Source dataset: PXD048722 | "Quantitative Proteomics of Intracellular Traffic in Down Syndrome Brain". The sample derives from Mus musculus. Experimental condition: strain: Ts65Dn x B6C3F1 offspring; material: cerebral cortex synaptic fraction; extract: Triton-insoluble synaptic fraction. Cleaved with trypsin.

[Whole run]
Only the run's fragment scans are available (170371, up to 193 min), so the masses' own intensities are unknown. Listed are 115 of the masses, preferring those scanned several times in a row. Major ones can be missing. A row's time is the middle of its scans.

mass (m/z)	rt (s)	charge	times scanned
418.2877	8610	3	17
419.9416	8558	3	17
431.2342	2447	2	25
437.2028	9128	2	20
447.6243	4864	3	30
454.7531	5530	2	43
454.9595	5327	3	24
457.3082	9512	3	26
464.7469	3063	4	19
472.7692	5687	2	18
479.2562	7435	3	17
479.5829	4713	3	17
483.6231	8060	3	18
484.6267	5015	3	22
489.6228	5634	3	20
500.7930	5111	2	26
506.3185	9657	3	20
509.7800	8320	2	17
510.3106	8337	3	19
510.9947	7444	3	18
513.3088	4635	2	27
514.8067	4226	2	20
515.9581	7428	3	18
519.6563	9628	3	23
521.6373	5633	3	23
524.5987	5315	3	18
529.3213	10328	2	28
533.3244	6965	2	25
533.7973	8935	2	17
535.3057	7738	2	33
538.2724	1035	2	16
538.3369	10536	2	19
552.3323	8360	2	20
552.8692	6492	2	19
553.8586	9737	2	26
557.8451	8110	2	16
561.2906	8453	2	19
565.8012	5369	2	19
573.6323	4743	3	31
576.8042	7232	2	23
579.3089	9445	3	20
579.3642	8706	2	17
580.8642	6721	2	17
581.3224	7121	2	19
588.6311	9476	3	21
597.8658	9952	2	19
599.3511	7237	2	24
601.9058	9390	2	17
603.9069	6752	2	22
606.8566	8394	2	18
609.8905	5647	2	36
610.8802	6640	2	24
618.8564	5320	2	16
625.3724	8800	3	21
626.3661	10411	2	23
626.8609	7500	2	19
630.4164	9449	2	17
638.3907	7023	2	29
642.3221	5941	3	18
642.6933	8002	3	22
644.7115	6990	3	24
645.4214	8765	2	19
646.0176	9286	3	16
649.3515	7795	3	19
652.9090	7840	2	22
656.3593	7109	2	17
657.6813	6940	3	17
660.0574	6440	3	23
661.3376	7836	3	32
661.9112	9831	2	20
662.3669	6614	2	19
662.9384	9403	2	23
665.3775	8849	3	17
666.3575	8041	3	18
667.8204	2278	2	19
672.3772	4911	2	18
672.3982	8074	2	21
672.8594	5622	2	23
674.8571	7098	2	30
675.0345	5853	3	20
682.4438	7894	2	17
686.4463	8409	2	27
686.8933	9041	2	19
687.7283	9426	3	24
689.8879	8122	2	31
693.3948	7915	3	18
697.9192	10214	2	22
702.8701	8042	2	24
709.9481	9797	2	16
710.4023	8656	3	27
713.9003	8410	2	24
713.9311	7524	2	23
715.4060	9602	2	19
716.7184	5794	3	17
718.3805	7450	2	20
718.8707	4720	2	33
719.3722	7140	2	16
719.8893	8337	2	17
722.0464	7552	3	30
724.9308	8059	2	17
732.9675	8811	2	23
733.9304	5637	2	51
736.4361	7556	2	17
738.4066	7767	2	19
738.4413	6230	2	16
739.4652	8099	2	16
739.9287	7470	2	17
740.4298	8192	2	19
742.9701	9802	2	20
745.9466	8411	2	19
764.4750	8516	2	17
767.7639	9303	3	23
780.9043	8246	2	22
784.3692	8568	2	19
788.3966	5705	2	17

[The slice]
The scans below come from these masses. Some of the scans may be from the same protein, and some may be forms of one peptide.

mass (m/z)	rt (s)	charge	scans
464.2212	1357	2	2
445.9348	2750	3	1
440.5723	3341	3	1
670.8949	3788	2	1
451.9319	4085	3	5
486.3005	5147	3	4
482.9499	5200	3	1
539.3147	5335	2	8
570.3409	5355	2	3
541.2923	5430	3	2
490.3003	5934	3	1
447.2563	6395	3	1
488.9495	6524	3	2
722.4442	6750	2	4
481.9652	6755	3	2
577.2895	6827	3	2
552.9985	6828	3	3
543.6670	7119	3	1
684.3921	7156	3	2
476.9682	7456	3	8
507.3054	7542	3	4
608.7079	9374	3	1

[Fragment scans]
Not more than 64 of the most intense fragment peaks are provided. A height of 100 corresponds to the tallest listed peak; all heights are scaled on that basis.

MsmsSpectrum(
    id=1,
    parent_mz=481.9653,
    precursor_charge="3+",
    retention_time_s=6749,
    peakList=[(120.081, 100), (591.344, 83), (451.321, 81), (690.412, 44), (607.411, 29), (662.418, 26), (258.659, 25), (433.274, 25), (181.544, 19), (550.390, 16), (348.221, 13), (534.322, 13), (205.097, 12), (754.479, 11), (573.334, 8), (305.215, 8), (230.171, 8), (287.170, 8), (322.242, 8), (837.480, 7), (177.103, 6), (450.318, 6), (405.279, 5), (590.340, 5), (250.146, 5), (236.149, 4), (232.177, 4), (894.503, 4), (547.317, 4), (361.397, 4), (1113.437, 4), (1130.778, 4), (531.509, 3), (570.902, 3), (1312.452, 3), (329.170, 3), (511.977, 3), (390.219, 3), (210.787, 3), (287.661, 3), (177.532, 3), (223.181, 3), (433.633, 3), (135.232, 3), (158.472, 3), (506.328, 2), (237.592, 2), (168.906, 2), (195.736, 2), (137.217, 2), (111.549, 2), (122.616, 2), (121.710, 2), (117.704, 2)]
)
Best hit: [TMTpro]-QTGVFGVK[TMTpro]
Probability correct: 99%
Protein: Active breakpoint cluster region-related protein (Abr, Q5SSL4) (or a close relative)
Peak annotations: 451.32 [y1], 550.39 [y2], 607.41 [y3], 754.48 [y4], 433.27 [b1], 534.32 [b2], 591.34 [b3], 690.41 [b4], 837.48 [b5], 894.50 [b6], 573.33 [b3-H2O], 405.28 [a1], 506.33 [a2], 662.42 [a4], 177.10 [internal-FG-CO], 205.10 [internal-FG], 120.08 [F immonium], 305.22 [whole tag]

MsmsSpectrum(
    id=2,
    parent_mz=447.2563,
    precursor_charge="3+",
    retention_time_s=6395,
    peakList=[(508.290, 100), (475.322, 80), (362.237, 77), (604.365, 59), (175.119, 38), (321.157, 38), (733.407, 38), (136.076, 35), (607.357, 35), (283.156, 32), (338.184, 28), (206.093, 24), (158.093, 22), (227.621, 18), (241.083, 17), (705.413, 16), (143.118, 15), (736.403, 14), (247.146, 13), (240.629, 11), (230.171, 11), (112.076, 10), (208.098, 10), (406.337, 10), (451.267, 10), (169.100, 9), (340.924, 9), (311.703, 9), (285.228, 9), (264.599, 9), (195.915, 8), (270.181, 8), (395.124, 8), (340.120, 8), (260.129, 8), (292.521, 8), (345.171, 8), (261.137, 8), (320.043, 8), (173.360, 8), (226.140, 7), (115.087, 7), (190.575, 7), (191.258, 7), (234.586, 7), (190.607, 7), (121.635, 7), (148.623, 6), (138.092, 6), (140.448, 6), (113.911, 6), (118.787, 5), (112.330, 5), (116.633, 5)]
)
Best hit: [TMTpro]-GIEEVGIYR
Probability correct: 99%
Protein: Active breakpoint cluster region-related protein (Abr, Q5SSL4)
Peak annotations: 175.12 [y1], 338.18 [y2], 451.27 [y3], 226.14 [y3++], 508.29 [y4], 607.36 [y5], 736.40 [y6], 362.24 [b1], 475.32 [b2], 604.37 [b3], 733.41 [b4], 158.09 [y1-NH3], 321.16 [y2-NH3], 705.41 [a4], 270.18 [internal-VGI], 136.08 [Y immonium]

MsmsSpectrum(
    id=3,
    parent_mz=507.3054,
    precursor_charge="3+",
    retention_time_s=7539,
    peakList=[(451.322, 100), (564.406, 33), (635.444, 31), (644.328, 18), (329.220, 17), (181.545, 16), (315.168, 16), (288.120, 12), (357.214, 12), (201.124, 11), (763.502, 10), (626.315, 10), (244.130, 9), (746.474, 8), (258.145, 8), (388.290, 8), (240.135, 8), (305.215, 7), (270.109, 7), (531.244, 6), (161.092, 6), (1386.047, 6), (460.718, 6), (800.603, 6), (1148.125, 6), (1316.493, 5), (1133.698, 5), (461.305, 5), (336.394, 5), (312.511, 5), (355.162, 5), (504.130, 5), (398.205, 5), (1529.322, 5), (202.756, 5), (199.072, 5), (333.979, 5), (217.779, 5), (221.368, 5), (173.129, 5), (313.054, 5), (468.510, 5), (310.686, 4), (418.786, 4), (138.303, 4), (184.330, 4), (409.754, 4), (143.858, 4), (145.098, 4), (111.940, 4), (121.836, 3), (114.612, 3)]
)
Best hit: ISGVATDIQALK[TMTpro]
Probability correct: 99%
Protein: Active breakpoint cluster region-related protein (Abr, Q5SSL4)
Peak annotations: 451.32 [y1], 564.41 [y2], 635.44 [y3], 763.50 [y4], 201.12 [b2], 258.15 [b3], 357.21 [b4], 644.33 [b7], 746.47 [y4-NH3], 240.14 [b3-H2O], 626.32 [b7-H2O], 173.13 [a2], 329.22 [a4], 244.13 [internal-SGV], 270.11 [internal-ATD-H2O], 288.12 [internal-ATD], 315.17 [internal-SGVA], 305.22 [whole tag]

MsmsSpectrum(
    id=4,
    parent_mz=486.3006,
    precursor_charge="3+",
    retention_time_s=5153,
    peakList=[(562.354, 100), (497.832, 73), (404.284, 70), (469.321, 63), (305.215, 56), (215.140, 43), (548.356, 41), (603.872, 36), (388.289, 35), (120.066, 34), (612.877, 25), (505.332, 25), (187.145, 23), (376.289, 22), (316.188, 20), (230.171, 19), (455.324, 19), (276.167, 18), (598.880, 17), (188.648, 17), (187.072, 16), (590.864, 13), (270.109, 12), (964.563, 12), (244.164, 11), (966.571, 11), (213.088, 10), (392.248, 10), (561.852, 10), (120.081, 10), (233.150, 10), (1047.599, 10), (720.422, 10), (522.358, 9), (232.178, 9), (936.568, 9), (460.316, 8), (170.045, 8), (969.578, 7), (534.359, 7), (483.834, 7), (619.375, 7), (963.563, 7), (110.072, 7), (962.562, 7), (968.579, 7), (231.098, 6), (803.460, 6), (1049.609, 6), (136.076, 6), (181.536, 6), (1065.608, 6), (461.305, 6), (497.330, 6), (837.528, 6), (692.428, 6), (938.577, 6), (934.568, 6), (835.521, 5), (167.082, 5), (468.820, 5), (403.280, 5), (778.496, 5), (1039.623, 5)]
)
Best hit: [TMTpro]-VTK[TMTpro]GETLT
Probability correct: 99%
Protein: Protein BRICK1 (Brk1, Q91VR8)
Peak annotations: 120.07 [y1], 233.15 [y2], 404.28 [b1], 505.33 [b2], 469.32 [b3++], 497.83 [b4++], 562.35 [b5++], 612.88 [b6++], 215.14 [y2-H2O], 316.19 [y3-H2O], 460.32 [b3-H2O++], 603.87 [b6-H2O++], 376.29 [a1], 187.07 [internal-GE], 213.09 [internal-ET-H2O], 231.10 [internal-ET], 534.36 [internal-TK[TMTpro]], 619.38 [internal-K[TMTpro]GE], 720.42 [internal-TK[TMTpro]GE], 305.22 [whole tag]

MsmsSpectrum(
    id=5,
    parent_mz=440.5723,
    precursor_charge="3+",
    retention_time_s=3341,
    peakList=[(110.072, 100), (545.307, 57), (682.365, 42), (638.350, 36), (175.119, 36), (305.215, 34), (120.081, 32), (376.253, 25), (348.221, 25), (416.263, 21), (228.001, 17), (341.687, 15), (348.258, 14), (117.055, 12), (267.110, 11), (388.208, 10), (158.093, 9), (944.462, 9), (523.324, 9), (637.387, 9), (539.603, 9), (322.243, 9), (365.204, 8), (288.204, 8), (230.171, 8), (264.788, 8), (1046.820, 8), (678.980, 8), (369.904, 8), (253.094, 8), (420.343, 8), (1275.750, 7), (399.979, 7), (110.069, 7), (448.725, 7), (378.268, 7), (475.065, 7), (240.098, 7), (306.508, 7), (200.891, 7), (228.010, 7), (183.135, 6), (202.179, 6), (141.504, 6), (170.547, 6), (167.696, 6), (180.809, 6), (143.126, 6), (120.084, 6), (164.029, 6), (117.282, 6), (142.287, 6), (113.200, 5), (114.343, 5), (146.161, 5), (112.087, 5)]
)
Best hit: [TMTpro]-AFDHEQLR
Probability correct: 70%
Other candidates: [TMTpro]-AFDHEQIR 25%
Protein: Protocadherin gamma B2-alpha C (Q8K486)
Peak annotations (top candidate): 175.12 [y1], 288.20 [y2], 416.26 [y3], 545.31 [y4], 682.37 [y5], 341.69 [y5++], 944.46 [y7], 376.25 [b1], 523.32 [b2], 638.35 [b3], 388.21 [b4++], 158.09 [y1-NH3], 348.26 [a1], 253.09 [internal-DH], 267.11 [internal-HE], 110.07 [H immonium], 112.09 [R-NH3 immonium], 120.08 [F immonium], 305.22 [whole tag]

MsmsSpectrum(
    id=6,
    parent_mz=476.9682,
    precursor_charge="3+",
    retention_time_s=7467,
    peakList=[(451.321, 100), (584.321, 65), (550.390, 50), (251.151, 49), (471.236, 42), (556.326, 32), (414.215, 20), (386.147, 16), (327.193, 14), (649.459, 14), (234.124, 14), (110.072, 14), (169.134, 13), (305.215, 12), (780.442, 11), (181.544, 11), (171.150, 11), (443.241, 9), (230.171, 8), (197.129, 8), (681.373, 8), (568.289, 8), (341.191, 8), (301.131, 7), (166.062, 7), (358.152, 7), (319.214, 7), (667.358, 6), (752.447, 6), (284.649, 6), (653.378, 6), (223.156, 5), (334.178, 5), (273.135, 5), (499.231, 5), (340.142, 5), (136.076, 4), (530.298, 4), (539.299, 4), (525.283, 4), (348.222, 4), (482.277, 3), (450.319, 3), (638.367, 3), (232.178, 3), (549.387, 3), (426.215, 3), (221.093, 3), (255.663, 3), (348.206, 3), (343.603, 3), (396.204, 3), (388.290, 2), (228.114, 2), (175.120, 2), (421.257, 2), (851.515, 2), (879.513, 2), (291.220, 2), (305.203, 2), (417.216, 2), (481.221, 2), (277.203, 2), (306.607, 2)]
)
Best hit: LHYGLPVVVK[TMTpro]
Probability correct: 99%
Protein: Catenin beta-1 (Ctnnb1, Q02248)
Peak annotations: 451.32 [y1], 550.39 [y2], 649.46 [y3], 251.15 [b2], 414.22 [b3], 471.24 [b4], 584.32 [b5], 681.37 [b6], 341.19 [b6++], 780.44 [b7], 879.51 [b8], 396.20 [b3-H2O], 223.16 [a2], 443.24 [a4], 556.33 [a5], 653.38 [a6], 752.45 [a7], 851.52 [a8], 169.13 [internal-PV-CO], 197.13 [internal-PV], 221.09 [internal-YG], 273.14 [internal-HY-CO], 301.13 [internal-HY], 334.18 [internal-YGL], 358.15 [internal-HYG], 110.07 [H immonium], 136.08 [Y immonium], 305.22 [whole tag]

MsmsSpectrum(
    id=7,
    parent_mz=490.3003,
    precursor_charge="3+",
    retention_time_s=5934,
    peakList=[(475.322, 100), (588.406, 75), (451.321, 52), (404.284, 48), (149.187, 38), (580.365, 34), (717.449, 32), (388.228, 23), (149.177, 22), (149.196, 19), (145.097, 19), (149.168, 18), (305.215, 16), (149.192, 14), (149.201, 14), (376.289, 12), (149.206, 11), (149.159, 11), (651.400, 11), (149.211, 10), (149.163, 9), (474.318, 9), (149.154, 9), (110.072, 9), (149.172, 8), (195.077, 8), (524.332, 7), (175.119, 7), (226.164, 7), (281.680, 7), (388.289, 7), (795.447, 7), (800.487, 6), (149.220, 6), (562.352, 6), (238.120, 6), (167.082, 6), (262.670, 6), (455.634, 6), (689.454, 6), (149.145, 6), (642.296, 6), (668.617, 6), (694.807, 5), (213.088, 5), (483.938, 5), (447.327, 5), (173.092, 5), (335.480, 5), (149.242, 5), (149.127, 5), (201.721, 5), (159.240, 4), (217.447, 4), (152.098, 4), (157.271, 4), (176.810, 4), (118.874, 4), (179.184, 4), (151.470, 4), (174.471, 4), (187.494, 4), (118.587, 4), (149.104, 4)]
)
Best hit: [TMTpro]-VALETAEK[TMTpro]
Probability correct: 99%
Protein: Active breakpoint cluster region-related protein (Abr, Q5SSL4)
Peak annotations: 451.32 [y1], 226.16 [y1++], 580.37 [y2], 651.40 [y3], 404.28 [b1], 475.32 [b2], 588.41 [b3], 717.45 [b4], 562.35 [y2-H2O], 281.68 [y2-H2O++], 800.49 [b5-H2O], 376.29 [a1], 447.33 [a2], 689.45 [a4], 145.10 [internal-TA-CO], 173.09 [internal-TA], 305.22 [whole tag]

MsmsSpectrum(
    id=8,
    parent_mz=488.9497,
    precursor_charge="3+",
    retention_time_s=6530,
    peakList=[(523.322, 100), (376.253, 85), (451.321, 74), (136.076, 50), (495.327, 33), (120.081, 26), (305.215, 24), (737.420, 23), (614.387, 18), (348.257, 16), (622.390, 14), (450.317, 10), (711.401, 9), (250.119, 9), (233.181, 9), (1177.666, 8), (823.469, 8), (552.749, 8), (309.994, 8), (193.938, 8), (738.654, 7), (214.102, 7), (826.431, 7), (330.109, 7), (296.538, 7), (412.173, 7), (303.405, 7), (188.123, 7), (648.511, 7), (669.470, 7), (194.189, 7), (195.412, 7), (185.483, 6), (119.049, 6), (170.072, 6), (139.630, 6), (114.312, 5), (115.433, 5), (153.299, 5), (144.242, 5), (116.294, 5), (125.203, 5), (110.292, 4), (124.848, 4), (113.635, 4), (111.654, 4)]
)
Best hit: [TMTpro]-AFVDNYK[TMTpro]
Probability correct: 99%
Protein: Active breakpoint cluster region-related protein (Abr, Q5SSL4)
Peak annotations: 451.32 [y1], 614.39 [y2], 376.25 [b1], 523.32 [b2], 622.39 [b3], 737.42 [b4], 711.40 [y3-NH3], 826.43 [y4-NH3], 348.26 [a1], 495.33 [a2], 120.08 [F immonium], 136.08 [Y immonium], 305.22 [whole tag]

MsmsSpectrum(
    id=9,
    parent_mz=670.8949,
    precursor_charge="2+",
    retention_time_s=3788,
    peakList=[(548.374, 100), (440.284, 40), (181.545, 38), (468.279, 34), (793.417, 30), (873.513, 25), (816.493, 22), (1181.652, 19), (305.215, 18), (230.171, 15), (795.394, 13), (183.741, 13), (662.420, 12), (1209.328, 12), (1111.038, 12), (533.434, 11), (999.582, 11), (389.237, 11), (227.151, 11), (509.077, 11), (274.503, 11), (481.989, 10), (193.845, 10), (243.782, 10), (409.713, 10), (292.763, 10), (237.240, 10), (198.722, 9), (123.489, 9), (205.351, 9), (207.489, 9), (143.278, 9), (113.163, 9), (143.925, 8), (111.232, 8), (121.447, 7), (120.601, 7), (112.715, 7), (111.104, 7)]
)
Best hit: [TMTpro]-YGPGNPK[TMTpro]
Probability correct: 85%
Protein: Protocadherin gamma B2-alpha C (Q8K486) (or a close relative)
Peak annotations: 548.37 [y2], 662.42 [y3], 816.49 [y5], 873.51 [y6], 468.28 [b1], 793.42 [b5], 440.28 [a1], 305.22 [whole tag]

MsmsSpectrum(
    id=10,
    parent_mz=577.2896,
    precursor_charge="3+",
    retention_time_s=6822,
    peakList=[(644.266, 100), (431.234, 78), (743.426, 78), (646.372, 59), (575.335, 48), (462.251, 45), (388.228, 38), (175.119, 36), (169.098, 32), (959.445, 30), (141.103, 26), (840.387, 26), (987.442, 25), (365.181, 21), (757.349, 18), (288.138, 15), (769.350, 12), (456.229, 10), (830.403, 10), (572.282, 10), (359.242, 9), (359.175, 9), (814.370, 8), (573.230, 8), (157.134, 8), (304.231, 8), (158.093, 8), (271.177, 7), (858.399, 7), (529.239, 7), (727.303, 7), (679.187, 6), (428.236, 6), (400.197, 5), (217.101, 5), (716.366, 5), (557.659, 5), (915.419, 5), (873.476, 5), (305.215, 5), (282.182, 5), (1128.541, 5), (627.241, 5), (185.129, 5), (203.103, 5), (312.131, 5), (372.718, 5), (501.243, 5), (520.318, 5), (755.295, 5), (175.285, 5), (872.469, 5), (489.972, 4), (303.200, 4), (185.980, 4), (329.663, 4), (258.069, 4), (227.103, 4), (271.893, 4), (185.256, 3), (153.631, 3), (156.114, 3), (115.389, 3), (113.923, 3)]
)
Best hit: AGDREDITEPAICALR
Probability correct: 99%
Protein: Catenin beta-1 (Ctnnb1, Q02248)
Peak annotations: 175.12 [y1], 359.24 [y3], 462.25 [y4], 575.34 [y5], 646.37 [y6], 743.43 [y7], 872.47 [y8], 400.20 [b4], 529.24 [b5], 644.27 [b6], 757.35 [b7], 858.40 [b8], 987.44 [b9], 158.09 [y1-NH3], 271.18 [y2-NH3], 627.24 [b6-NH3], 840.39 [b8-H2O], 501.24 [a5], 830.40 [a8], 959.45 [a9], 141.10 [internal-PA-CO], 157.13 [internal-AI-CO], 169.10 [internal-PA], 185.13 [internal-AI], 217.10 [internal-IC], 227.10 [internal-EP], 282.18 [internal-PAI], 288.14 [internal-AIC], 359.18 [internal-AICA], 456.23 [internal-PAICA]

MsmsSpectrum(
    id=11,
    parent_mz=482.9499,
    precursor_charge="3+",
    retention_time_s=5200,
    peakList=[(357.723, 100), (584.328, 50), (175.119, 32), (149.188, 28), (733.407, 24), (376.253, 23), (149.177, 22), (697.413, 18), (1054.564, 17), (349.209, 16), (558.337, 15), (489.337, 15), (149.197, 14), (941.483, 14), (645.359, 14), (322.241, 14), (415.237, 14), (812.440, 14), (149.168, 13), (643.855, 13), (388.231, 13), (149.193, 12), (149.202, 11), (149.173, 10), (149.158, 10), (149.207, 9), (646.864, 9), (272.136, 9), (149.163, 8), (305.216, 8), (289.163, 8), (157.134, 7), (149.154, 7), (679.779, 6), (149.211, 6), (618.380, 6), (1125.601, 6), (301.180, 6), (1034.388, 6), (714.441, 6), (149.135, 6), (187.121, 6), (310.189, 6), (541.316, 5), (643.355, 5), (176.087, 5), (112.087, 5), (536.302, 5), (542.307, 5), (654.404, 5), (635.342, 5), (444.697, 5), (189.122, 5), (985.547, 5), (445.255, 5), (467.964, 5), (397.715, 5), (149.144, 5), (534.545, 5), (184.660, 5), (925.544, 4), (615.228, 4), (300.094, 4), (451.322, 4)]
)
Best hit: [TMTpro]-ALEDLGRVNR
Probability correct: 99%
Protein: Long-chain-fatty-acid--CoA ligase 1 (Acsl1, P41216)
Peak annotations: 175.12 [y1], 289.16 [y2], 388.23 [y3], 301.18 [y5++], 714.44 [y6], 357.72 [y6++], 415.24 [y7++], 536.30 [y9++], 376.25 [b1], 489.34 [b2], 618.38 [b3], 733.41 [b4], 272.14 [y2-NH3], 584.33 [y5-NH3], 697.41 [y6-NH3], 349.21 [y6-NH3++], 812.44 [y7-NH3], 941.48 [y8-NH3], 1054.56 [y9-NH3], 112.09 [R-NH3 immonium], 305.22 [whole tag]

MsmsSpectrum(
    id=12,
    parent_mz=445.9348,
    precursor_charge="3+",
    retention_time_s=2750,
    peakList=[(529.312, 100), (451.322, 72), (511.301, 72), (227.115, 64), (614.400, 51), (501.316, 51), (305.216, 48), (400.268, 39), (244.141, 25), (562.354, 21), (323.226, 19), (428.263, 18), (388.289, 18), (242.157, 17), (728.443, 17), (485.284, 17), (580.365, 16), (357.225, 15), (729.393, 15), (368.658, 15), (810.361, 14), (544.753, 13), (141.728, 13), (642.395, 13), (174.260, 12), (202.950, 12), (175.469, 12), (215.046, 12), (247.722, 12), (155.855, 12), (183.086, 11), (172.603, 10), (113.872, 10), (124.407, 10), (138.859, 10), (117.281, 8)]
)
Best hit: SRLATLNEK[TMTpro]
Probability correct: 99%
Protein: Protein BRICK1 (Brk1, Q91VR8)
Peak annotations: 451.32 [y1], 580.37 [y2], 244.14 [b2], 357.23 [b3], 428.26 [b4], 529.31 [b5], 642.40 [b6], 562.35 [y2-H2O], 227.12 [b2-NH3], 511.30 [b5-H2O], 400.27 [a4], 501.32 [a5], 614.40 [a6], 305.22 [whole tag]

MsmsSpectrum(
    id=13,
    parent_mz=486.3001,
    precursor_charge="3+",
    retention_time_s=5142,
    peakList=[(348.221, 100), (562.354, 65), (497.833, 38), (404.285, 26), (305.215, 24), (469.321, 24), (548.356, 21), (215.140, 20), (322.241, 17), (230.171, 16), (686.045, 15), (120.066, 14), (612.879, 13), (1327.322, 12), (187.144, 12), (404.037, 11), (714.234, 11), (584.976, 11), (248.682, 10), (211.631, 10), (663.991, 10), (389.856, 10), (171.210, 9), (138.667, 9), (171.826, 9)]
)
Same precursor as scan 4 and at about the same time. The peaks in common include that scan's b1, b3++, b4++, b5++, b6++ and y1.
Best hit: [TMTpro]-VTK[TMTpro]GETLT
Probability correct: 99%
Protein: Protein BRICK1 (Brk1, Q91VR8)
Peak annotations: 120.07 [y1], 404.29 [b1], 469.32 [b3++], 497.83 [b4++], 562.35 [b5++], 612.88 [b6++], 215.14 [y2-H2O], 305.22 [whole tag]

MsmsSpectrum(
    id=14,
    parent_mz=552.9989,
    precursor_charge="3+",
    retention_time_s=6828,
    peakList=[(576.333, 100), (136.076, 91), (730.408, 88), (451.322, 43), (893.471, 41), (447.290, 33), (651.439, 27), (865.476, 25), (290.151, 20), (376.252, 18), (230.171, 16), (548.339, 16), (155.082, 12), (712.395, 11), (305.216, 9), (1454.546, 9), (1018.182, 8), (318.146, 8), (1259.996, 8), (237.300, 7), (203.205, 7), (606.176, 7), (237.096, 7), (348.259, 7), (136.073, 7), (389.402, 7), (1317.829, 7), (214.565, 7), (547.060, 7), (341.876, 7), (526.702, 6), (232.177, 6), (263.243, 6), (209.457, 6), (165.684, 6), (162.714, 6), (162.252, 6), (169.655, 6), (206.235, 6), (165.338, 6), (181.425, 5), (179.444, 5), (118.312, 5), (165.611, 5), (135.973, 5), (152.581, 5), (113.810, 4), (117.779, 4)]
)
Best hit: [TMTpro]-AAEPGYLVTK[TMTpro]
Probability correct: 99%
Protein: Protocadherin gamma B2-alpha C (Q8K486) (or a close relative)
Peak annotations: 451.32 [y1], 651.44 [y3], 376.25 [b1], 447.29 [b2], 576.33 [b3], 730.41 [b5], 893.47 [b6], 712.40 [b5-H2O], 348.26 [a1], 548.34 [a3], 865.48 [a6], 155.08 [internal-PG], 318.15 [internal-PGY], 136.08 [Y immonium], 305.22 [whole tag]

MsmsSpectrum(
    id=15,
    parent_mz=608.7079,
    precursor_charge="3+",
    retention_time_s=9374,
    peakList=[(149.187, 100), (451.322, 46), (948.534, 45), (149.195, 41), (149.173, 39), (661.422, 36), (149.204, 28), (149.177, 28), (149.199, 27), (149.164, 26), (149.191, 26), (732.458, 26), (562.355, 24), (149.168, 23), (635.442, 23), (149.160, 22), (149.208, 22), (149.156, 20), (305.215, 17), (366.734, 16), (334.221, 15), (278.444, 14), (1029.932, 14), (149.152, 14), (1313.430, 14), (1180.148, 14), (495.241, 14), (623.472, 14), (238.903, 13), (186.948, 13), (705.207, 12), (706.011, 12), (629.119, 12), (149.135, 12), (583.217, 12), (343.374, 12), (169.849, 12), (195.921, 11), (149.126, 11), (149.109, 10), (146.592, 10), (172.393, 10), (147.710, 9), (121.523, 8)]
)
Compared with scan 3, this peptide measures about 304.21 Da heavier. Shared peaks include that scan's y1 and y3. Moved by the same mass: that scan's b3 to 562.36, b4 to 661.42, b7 to 948.53.
Best hit: [TMTpro]-ISGVATDIQALK[TMTpro]
Probability correct: 99%
Protein: Active breakpoint cluster region-related protein (Abr, Q5SSL4)
Peak annotations: 451.32 [y1], 635.44 [y3], 562.36 [b3], 661.42 [b4], 732.46 [b5], 948.53 [b7], 305.22 [whole tag]

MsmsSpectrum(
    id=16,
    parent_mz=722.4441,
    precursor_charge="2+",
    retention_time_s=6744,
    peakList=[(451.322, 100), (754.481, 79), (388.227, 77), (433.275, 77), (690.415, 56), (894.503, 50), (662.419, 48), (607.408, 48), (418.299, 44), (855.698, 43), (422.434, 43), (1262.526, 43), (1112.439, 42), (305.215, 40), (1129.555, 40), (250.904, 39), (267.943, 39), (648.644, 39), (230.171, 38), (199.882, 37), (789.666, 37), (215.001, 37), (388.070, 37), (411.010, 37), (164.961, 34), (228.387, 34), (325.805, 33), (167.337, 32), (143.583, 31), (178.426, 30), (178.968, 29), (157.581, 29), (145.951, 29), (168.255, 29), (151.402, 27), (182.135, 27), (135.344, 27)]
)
Same neutral mass as scan 1, at another charge and at about the same time. Shared peaks include scan 1's b1, b4, b6, y1, y3 and y4.
Best hit: [TMTpro]-QTGVFGVK[TMTpro]
Probability correct: 99%
Protein: Active breakpoint cluster region-related protein (Abr, Q5SSL4) (or a close relative)
Peak annotations: 451.32 [y1], 607.41 [y3], 754.48 [y4], 433.28 [b1], 690.42 [b4], 894.50 [b6], 662.42 [a4], 305.22 [whole tag]

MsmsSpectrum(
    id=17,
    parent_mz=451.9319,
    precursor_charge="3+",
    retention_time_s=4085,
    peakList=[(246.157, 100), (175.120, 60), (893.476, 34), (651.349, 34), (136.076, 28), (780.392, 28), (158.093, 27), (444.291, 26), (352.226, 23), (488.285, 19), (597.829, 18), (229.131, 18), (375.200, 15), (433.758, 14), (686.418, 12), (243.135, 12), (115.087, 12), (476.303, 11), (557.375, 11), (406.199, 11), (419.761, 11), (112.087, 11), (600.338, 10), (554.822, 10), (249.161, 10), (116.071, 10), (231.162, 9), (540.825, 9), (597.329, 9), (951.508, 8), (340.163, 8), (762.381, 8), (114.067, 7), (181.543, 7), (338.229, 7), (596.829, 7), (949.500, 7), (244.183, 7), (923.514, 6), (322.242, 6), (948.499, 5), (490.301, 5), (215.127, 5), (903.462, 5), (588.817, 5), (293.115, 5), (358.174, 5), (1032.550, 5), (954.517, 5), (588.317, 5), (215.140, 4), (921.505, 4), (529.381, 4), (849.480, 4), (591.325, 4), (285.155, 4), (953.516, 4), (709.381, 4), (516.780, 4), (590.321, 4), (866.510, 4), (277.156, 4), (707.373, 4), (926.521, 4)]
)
Best hit: [TMTpro]-RIEYIEAR
Probability correct: 99%
Protein: Protein BRICK1 (Brk1, Q91VR8)
Peak annotations: 175.12 [y1], 246.16 [y2], 375.20 [y3], 488.29 [y4], 651.35 [y5], 780.39 [y6], 893.48 [y7], 231.16 [b1++], 352.23 [b3++], 866.51 [b4], 433.76 [b4++], 490.30 [b5++], 554.82 [b6++], 158.09 [y1-NH3], 229.13 [y2-NH3], 358.17 [y3-NH3], 762.38 [y6-H2O], 557.38 [b2-NH3], 686.42 [b3-NH3], 849.48 [b4-NH3], 215.14 [internal-IE-CO], 243.14 [internal-IE], 249.16 [internal-YI-CO], 277.16 [internal-YI], 293.12 [internal-EY], 406.20 [internal-IEY], 112.09 [R-NH3 immonium], 136.08 [Y immonium]

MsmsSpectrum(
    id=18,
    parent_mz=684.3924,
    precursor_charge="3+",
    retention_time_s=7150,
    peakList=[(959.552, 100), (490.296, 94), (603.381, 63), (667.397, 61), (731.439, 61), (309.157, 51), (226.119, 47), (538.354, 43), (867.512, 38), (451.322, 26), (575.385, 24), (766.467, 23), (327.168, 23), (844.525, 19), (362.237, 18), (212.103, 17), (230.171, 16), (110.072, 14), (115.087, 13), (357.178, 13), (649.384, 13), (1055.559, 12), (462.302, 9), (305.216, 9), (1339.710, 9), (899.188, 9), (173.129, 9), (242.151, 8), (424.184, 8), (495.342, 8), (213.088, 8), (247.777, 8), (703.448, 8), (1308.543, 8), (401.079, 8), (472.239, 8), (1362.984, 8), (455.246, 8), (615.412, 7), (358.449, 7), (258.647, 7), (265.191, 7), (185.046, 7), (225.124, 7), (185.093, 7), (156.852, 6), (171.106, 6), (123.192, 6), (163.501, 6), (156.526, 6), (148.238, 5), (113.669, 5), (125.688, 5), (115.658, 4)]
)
Best hit: [TMTpro]-GQIQLDPQTVESK[TMTpro]
Probability correct: 99%
Protein: Active breakpoint cluster region-related protein (Abr, Q5SSL4)
Peak annotations: 451.32 [y1], 538.35 [y2], 667.40 [y3], 766.47 [y4], 867.51 [y5], 362.24 [b1], 490.30 [b2], 603.38 [b3], 731.44 [b4], 844.53 [b5], 959.55 [b6], 649.38 [y3-H2O], 462.30 [a2], 575.39 [a3], 703.45 [a4], 185.09 [internal-DP-CO], 213.09 [internal-DP], 226.12 [internal-PQ], 242.15 [internal-QI], 309.16 [internal-PQT-H2O], 327.17 [internal-PQT], 357.18 [internal-QLD], 305.22 [whole tag]

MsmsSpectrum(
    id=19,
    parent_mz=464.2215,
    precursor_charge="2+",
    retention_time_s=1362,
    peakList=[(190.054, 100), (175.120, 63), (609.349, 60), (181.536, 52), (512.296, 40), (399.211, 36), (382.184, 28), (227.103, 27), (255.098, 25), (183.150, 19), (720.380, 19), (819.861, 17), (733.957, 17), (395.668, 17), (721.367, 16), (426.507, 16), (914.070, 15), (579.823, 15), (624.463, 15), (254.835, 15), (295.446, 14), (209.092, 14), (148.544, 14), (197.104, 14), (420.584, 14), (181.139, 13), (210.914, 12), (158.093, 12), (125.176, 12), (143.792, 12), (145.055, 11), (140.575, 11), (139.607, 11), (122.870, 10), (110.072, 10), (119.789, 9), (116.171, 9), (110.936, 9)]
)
Best hit: [Acetyl]-M[Oxidation]EPLSHR
Probability correct: 99%
Protein: Active breakpoint cluster region-related protein (Abr, Q5SSL4)
Peak annotations: 175.12 [y1], 399.21 [y3], 512.30 [y4], 609.35 [y5], 190.05 [b1], 158.09 [y1-NH3], 382.18 [y3-NH3], 720.38 [y6-H2O], 721.37 [y6-NH3], 255.10 [b2-CH4SO], 209.09 [internal-EP-H2O], 227.10 [internal-EP], 110.07 [H immonium]

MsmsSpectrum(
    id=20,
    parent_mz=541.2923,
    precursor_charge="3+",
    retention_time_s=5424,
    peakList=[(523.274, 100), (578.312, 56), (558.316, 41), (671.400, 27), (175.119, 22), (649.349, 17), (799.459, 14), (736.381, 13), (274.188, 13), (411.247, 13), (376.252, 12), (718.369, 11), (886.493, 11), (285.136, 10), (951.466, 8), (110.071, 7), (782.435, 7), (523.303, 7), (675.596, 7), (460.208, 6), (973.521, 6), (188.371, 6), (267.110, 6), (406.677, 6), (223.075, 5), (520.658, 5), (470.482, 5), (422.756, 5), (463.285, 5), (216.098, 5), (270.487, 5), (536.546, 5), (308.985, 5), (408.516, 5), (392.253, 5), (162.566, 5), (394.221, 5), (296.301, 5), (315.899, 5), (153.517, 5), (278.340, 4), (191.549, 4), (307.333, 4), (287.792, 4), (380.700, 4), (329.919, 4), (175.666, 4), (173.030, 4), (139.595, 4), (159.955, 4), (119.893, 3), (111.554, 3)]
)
Best hit: [TMTpro]-ASDASSQLFHVR
Probability correct: 99%
Protein: 1-phosphatidylinositol 4,5-bisphosphate phosphodiesterase gamma-1 (Plcg1, Q62077)
Peak annotations: 175.12 [y1], 274.19 [y2], 411.25 [y3], 558.32 [y4], 671.40 [y5], 799.46 [y6], 886.49 [y7], 973.52 [y8], 376.25 [b1], 463.29 [b2], 578.31 [b3], 649.35 [b4], 736.38 [b5], 951.47 [b7], 394.22 [y3-NH3], 782.44 [y6-NH3], 718.37 [b5-H2O], 216.10 [internal-SQ], 285.14 [internal-FH], 110.07 [H immonium]

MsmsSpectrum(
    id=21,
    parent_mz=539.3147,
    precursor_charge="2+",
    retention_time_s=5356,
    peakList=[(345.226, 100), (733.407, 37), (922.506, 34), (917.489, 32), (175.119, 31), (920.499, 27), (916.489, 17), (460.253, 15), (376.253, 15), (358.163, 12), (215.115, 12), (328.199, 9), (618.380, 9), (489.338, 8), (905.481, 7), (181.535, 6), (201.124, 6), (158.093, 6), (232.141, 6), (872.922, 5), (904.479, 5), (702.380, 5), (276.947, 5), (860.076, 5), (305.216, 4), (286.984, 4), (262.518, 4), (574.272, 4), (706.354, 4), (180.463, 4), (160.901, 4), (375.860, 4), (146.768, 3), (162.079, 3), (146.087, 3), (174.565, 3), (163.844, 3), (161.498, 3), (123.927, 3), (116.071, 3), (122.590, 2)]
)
Compared with scan 11, the neutral mass is about 369.21 Da lighter. The peaks in common include scan 11's b1, b2, b3, b4 and y1. Shifted by that mass: that scan's y6 to 345.23 (y3 here).
Best hit: [TMTpro]-ALEDLGR
Probability correct: 99%
Protein: Long-chain-fatty-acid--CoA ligase 1 (Acsl1, P41216)
Peak annotations: 175.12 [y1], 232.14 [y2], 345.23 [y3], 460.25 [y4], 702.38 [y6], 376.25 [b1], 489.34 [b2], 618.38 [b3], 733.41 [b4], 158.09 [y1-NH3], 215.12 [y2-NH3], 328.20 [y3-NH3], 358.16 [internal-LED], 305.22 [whole tag]

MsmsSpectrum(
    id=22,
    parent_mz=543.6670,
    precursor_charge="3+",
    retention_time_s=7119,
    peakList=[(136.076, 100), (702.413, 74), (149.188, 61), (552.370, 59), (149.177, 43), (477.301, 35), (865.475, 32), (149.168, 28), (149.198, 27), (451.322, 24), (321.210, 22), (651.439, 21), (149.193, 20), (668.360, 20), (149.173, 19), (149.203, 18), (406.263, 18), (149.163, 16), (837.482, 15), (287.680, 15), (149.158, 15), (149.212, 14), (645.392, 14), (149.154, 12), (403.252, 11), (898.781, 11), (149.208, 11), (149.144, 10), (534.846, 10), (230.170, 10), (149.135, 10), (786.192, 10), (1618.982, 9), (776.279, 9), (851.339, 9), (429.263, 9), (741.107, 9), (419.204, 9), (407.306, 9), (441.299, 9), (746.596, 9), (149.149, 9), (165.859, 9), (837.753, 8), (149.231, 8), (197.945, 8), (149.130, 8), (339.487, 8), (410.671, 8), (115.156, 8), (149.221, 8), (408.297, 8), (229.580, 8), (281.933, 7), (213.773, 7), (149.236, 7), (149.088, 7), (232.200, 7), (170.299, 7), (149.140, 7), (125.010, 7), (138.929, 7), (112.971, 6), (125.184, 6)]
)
Best hit: [TMTpro]-TAPAGYLVTK[TMTpro]
Probability correct: 99%
Protein: a variant or close relative of Protocadherin gamma B2-alpha C (Q8K486)
Peak annotations: 451.32 [y1], 552.37 [y2], 651.44 [y3], 406.26 [b1], 477.30 [b2], 645.39 [b4], 702.41 [b5], 865.48 [b6], 837.48 [a6], 136.08 [Y immonium]

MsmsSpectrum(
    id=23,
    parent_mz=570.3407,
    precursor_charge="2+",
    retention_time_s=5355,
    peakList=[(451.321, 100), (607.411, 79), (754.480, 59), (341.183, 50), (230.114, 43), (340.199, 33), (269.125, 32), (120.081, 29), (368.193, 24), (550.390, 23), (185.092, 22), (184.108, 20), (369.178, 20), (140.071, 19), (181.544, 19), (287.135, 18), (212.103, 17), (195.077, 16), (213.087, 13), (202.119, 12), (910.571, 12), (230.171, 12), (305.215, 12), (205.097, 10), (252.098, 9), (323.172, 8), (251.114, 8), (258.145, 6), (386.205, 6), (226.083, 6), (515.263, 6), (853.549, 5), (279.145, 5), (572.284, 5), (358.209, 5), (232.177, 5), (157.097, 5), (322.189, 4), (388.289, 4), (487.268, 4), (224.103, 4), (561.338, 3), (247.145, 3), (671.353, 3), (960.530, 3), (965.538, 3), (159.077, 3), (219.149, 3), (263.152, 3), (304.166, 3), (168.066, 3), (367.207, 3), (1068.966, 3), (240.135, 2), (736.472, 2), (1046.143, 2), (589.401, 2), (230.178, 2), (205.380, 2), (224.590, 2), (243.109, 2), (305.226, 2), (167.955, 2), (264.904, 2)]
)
Compared with scan 16, the neutral mass is about 304.21 Da lighter. The peaks in common include scan 16's y1, y3 and y4. Moved by the same mass: scan 16's b4 to 386.21.
Best hit: QTGVFGVK[TMTpro]
Probability correct: 99%
Protein: Active breakpoint cluster region-related protein (Abr, Q5SSL4) (or a close relative)
Peak annotations: 451.32 [y1], 550.39 [y2], 607.41 [y3], 754.48 [y4], 853.55 [y5], 910.57 [y6], 230.11 [b2], 287.14 [b3], 386.21 [b4], 589.40 [y3-H2O], 736.47 [y4-H2O], 212.10 [b2-H2O], 213.09 [b2-NH3], 269.13 [b3-H2O], 368.19 [b4-H2O], 369.18 [b4-NH3], 515.26 [b5-H2O], 572.28 [b6-H2O], 671.35 [b7-H2O], 202.12 [a2], 358.21 [a4], 561.34 [parent-H2O++], 157.10 [internal-GV], 159.08 [internal-TG], 205.10 [internal-FG], 219.15 [internal-VF-CO], 240.14 [internal-TGV-H2O], 247.15 [internal-VF], 258.15 [internal-TGV], 304.17 [internal-GVF], 120.08 [F immonium], 305.22 [whole tag]

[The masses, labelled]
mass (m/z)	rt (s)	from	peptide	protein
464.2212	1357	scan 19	[Acetyl]-M[Oxidation]EPLSHR	Abr
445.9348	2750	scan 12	SRLATLNEK[TMTpro]	Brk1
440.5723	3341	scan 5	[TMTpro]-AFDHEQLR (I or L uncertain)	Protocadherin gamma B2-alpha C (Q8K486)
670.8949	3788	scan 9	[TMTpro]-YGPGNPK[TMTpro]	Protocadherin gamma B2-alpha C (Q8K486) (or a close relative)
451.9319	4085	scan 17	[TMTpro]-RIEYIEAR	Brk1
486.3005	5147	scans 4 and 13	[TMTpro]-VTK[TMTpro]GETLT	Brk1
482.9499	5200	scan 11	[TMTpro]-ALEDLGRVNR	Acsl1
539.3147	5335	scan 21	[TMTpro]-ALEDLGR	Acsl1
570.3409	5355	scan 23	QTGVFGVK[TMTpro]	Abr (or a close relative)
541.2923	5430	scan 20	[TMTpro]-ASDASSQLFHVR	Plcg1
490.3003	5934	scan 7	[TMTpro]-VALETAEK[TMTpro]	Abr
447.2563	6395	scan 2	[TMTpro]-GIEEVGIYR	Abr
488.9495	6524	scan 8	[TMTpro]-AFVDNYK[TMTpro]	Abr
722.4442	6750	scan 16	[TMTpro]-QTGVFGVK[TMTpro]	Abr (or a close relative)
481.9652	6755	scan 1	[TMTpro]-QTGVFGVK[TMTpro]	Abr (or a close relative)
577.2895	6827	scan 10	AGDREDITEPAICALR	Ctnnb1
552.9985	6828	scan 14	[TMTpro]-AAEPGYLVTK[TMTpro]	Protocadherin gamma B2-alpha C (Q8K486) (or a close relative)
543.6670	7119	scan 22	[TMTpro]-TAPAGYLVTK[TMTpro]	a variant or close relative of Protocadherin gamma B2-alpha C (Q8K486)
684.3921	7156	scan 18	[TMTpro]-GQIQLDPQTVESK[TMTpro]	Abr
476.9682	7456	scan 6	LHYGLPVVVK[TMTpro]	Ctnnb1
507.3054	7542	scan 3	ISGVATDIQALK[TMTpro]	Abr
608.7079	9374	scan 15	[TMTpro]-ISGVATDIQALK[TMTpro]	Abr

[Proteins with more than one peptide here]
- Scans 1, 2, 3, 7, 8, 15, 16, 18, 19 and 23: 7 peptides of Active breakpoint cluster region-related protein (Abr, Q5SSL4). These scans cover residues 1-7, 186-200, 594-606, 641-648 and 675-695 of its 859 residues. 1 of the peptides could also come from a close relative.
- Scans 4, 12, 13 and 17: 3 peptides of Protein BRICK1 (Brk1, Q91VR8). These scans cover residues 45-53 and 60-75 of its 75 residues.
- Scans 5, 9, 14 and 22: 4 peptides of Protocadherin gamma B2-alpha C (Q8K486) or of its close relatives.
- Scans 6 and 10: 2 peptides of Catenin beta-1 (Ctnnb1, Q02248). These scans cover residues 454-469 and 487-496 of its 781 residues.
- Scans 11 and 21: 2 peptides of Long-chain-fatty-acid--CoA ligase 1 (Acsl1, P41216). These scans cover residues 251-260 of its 699 residues.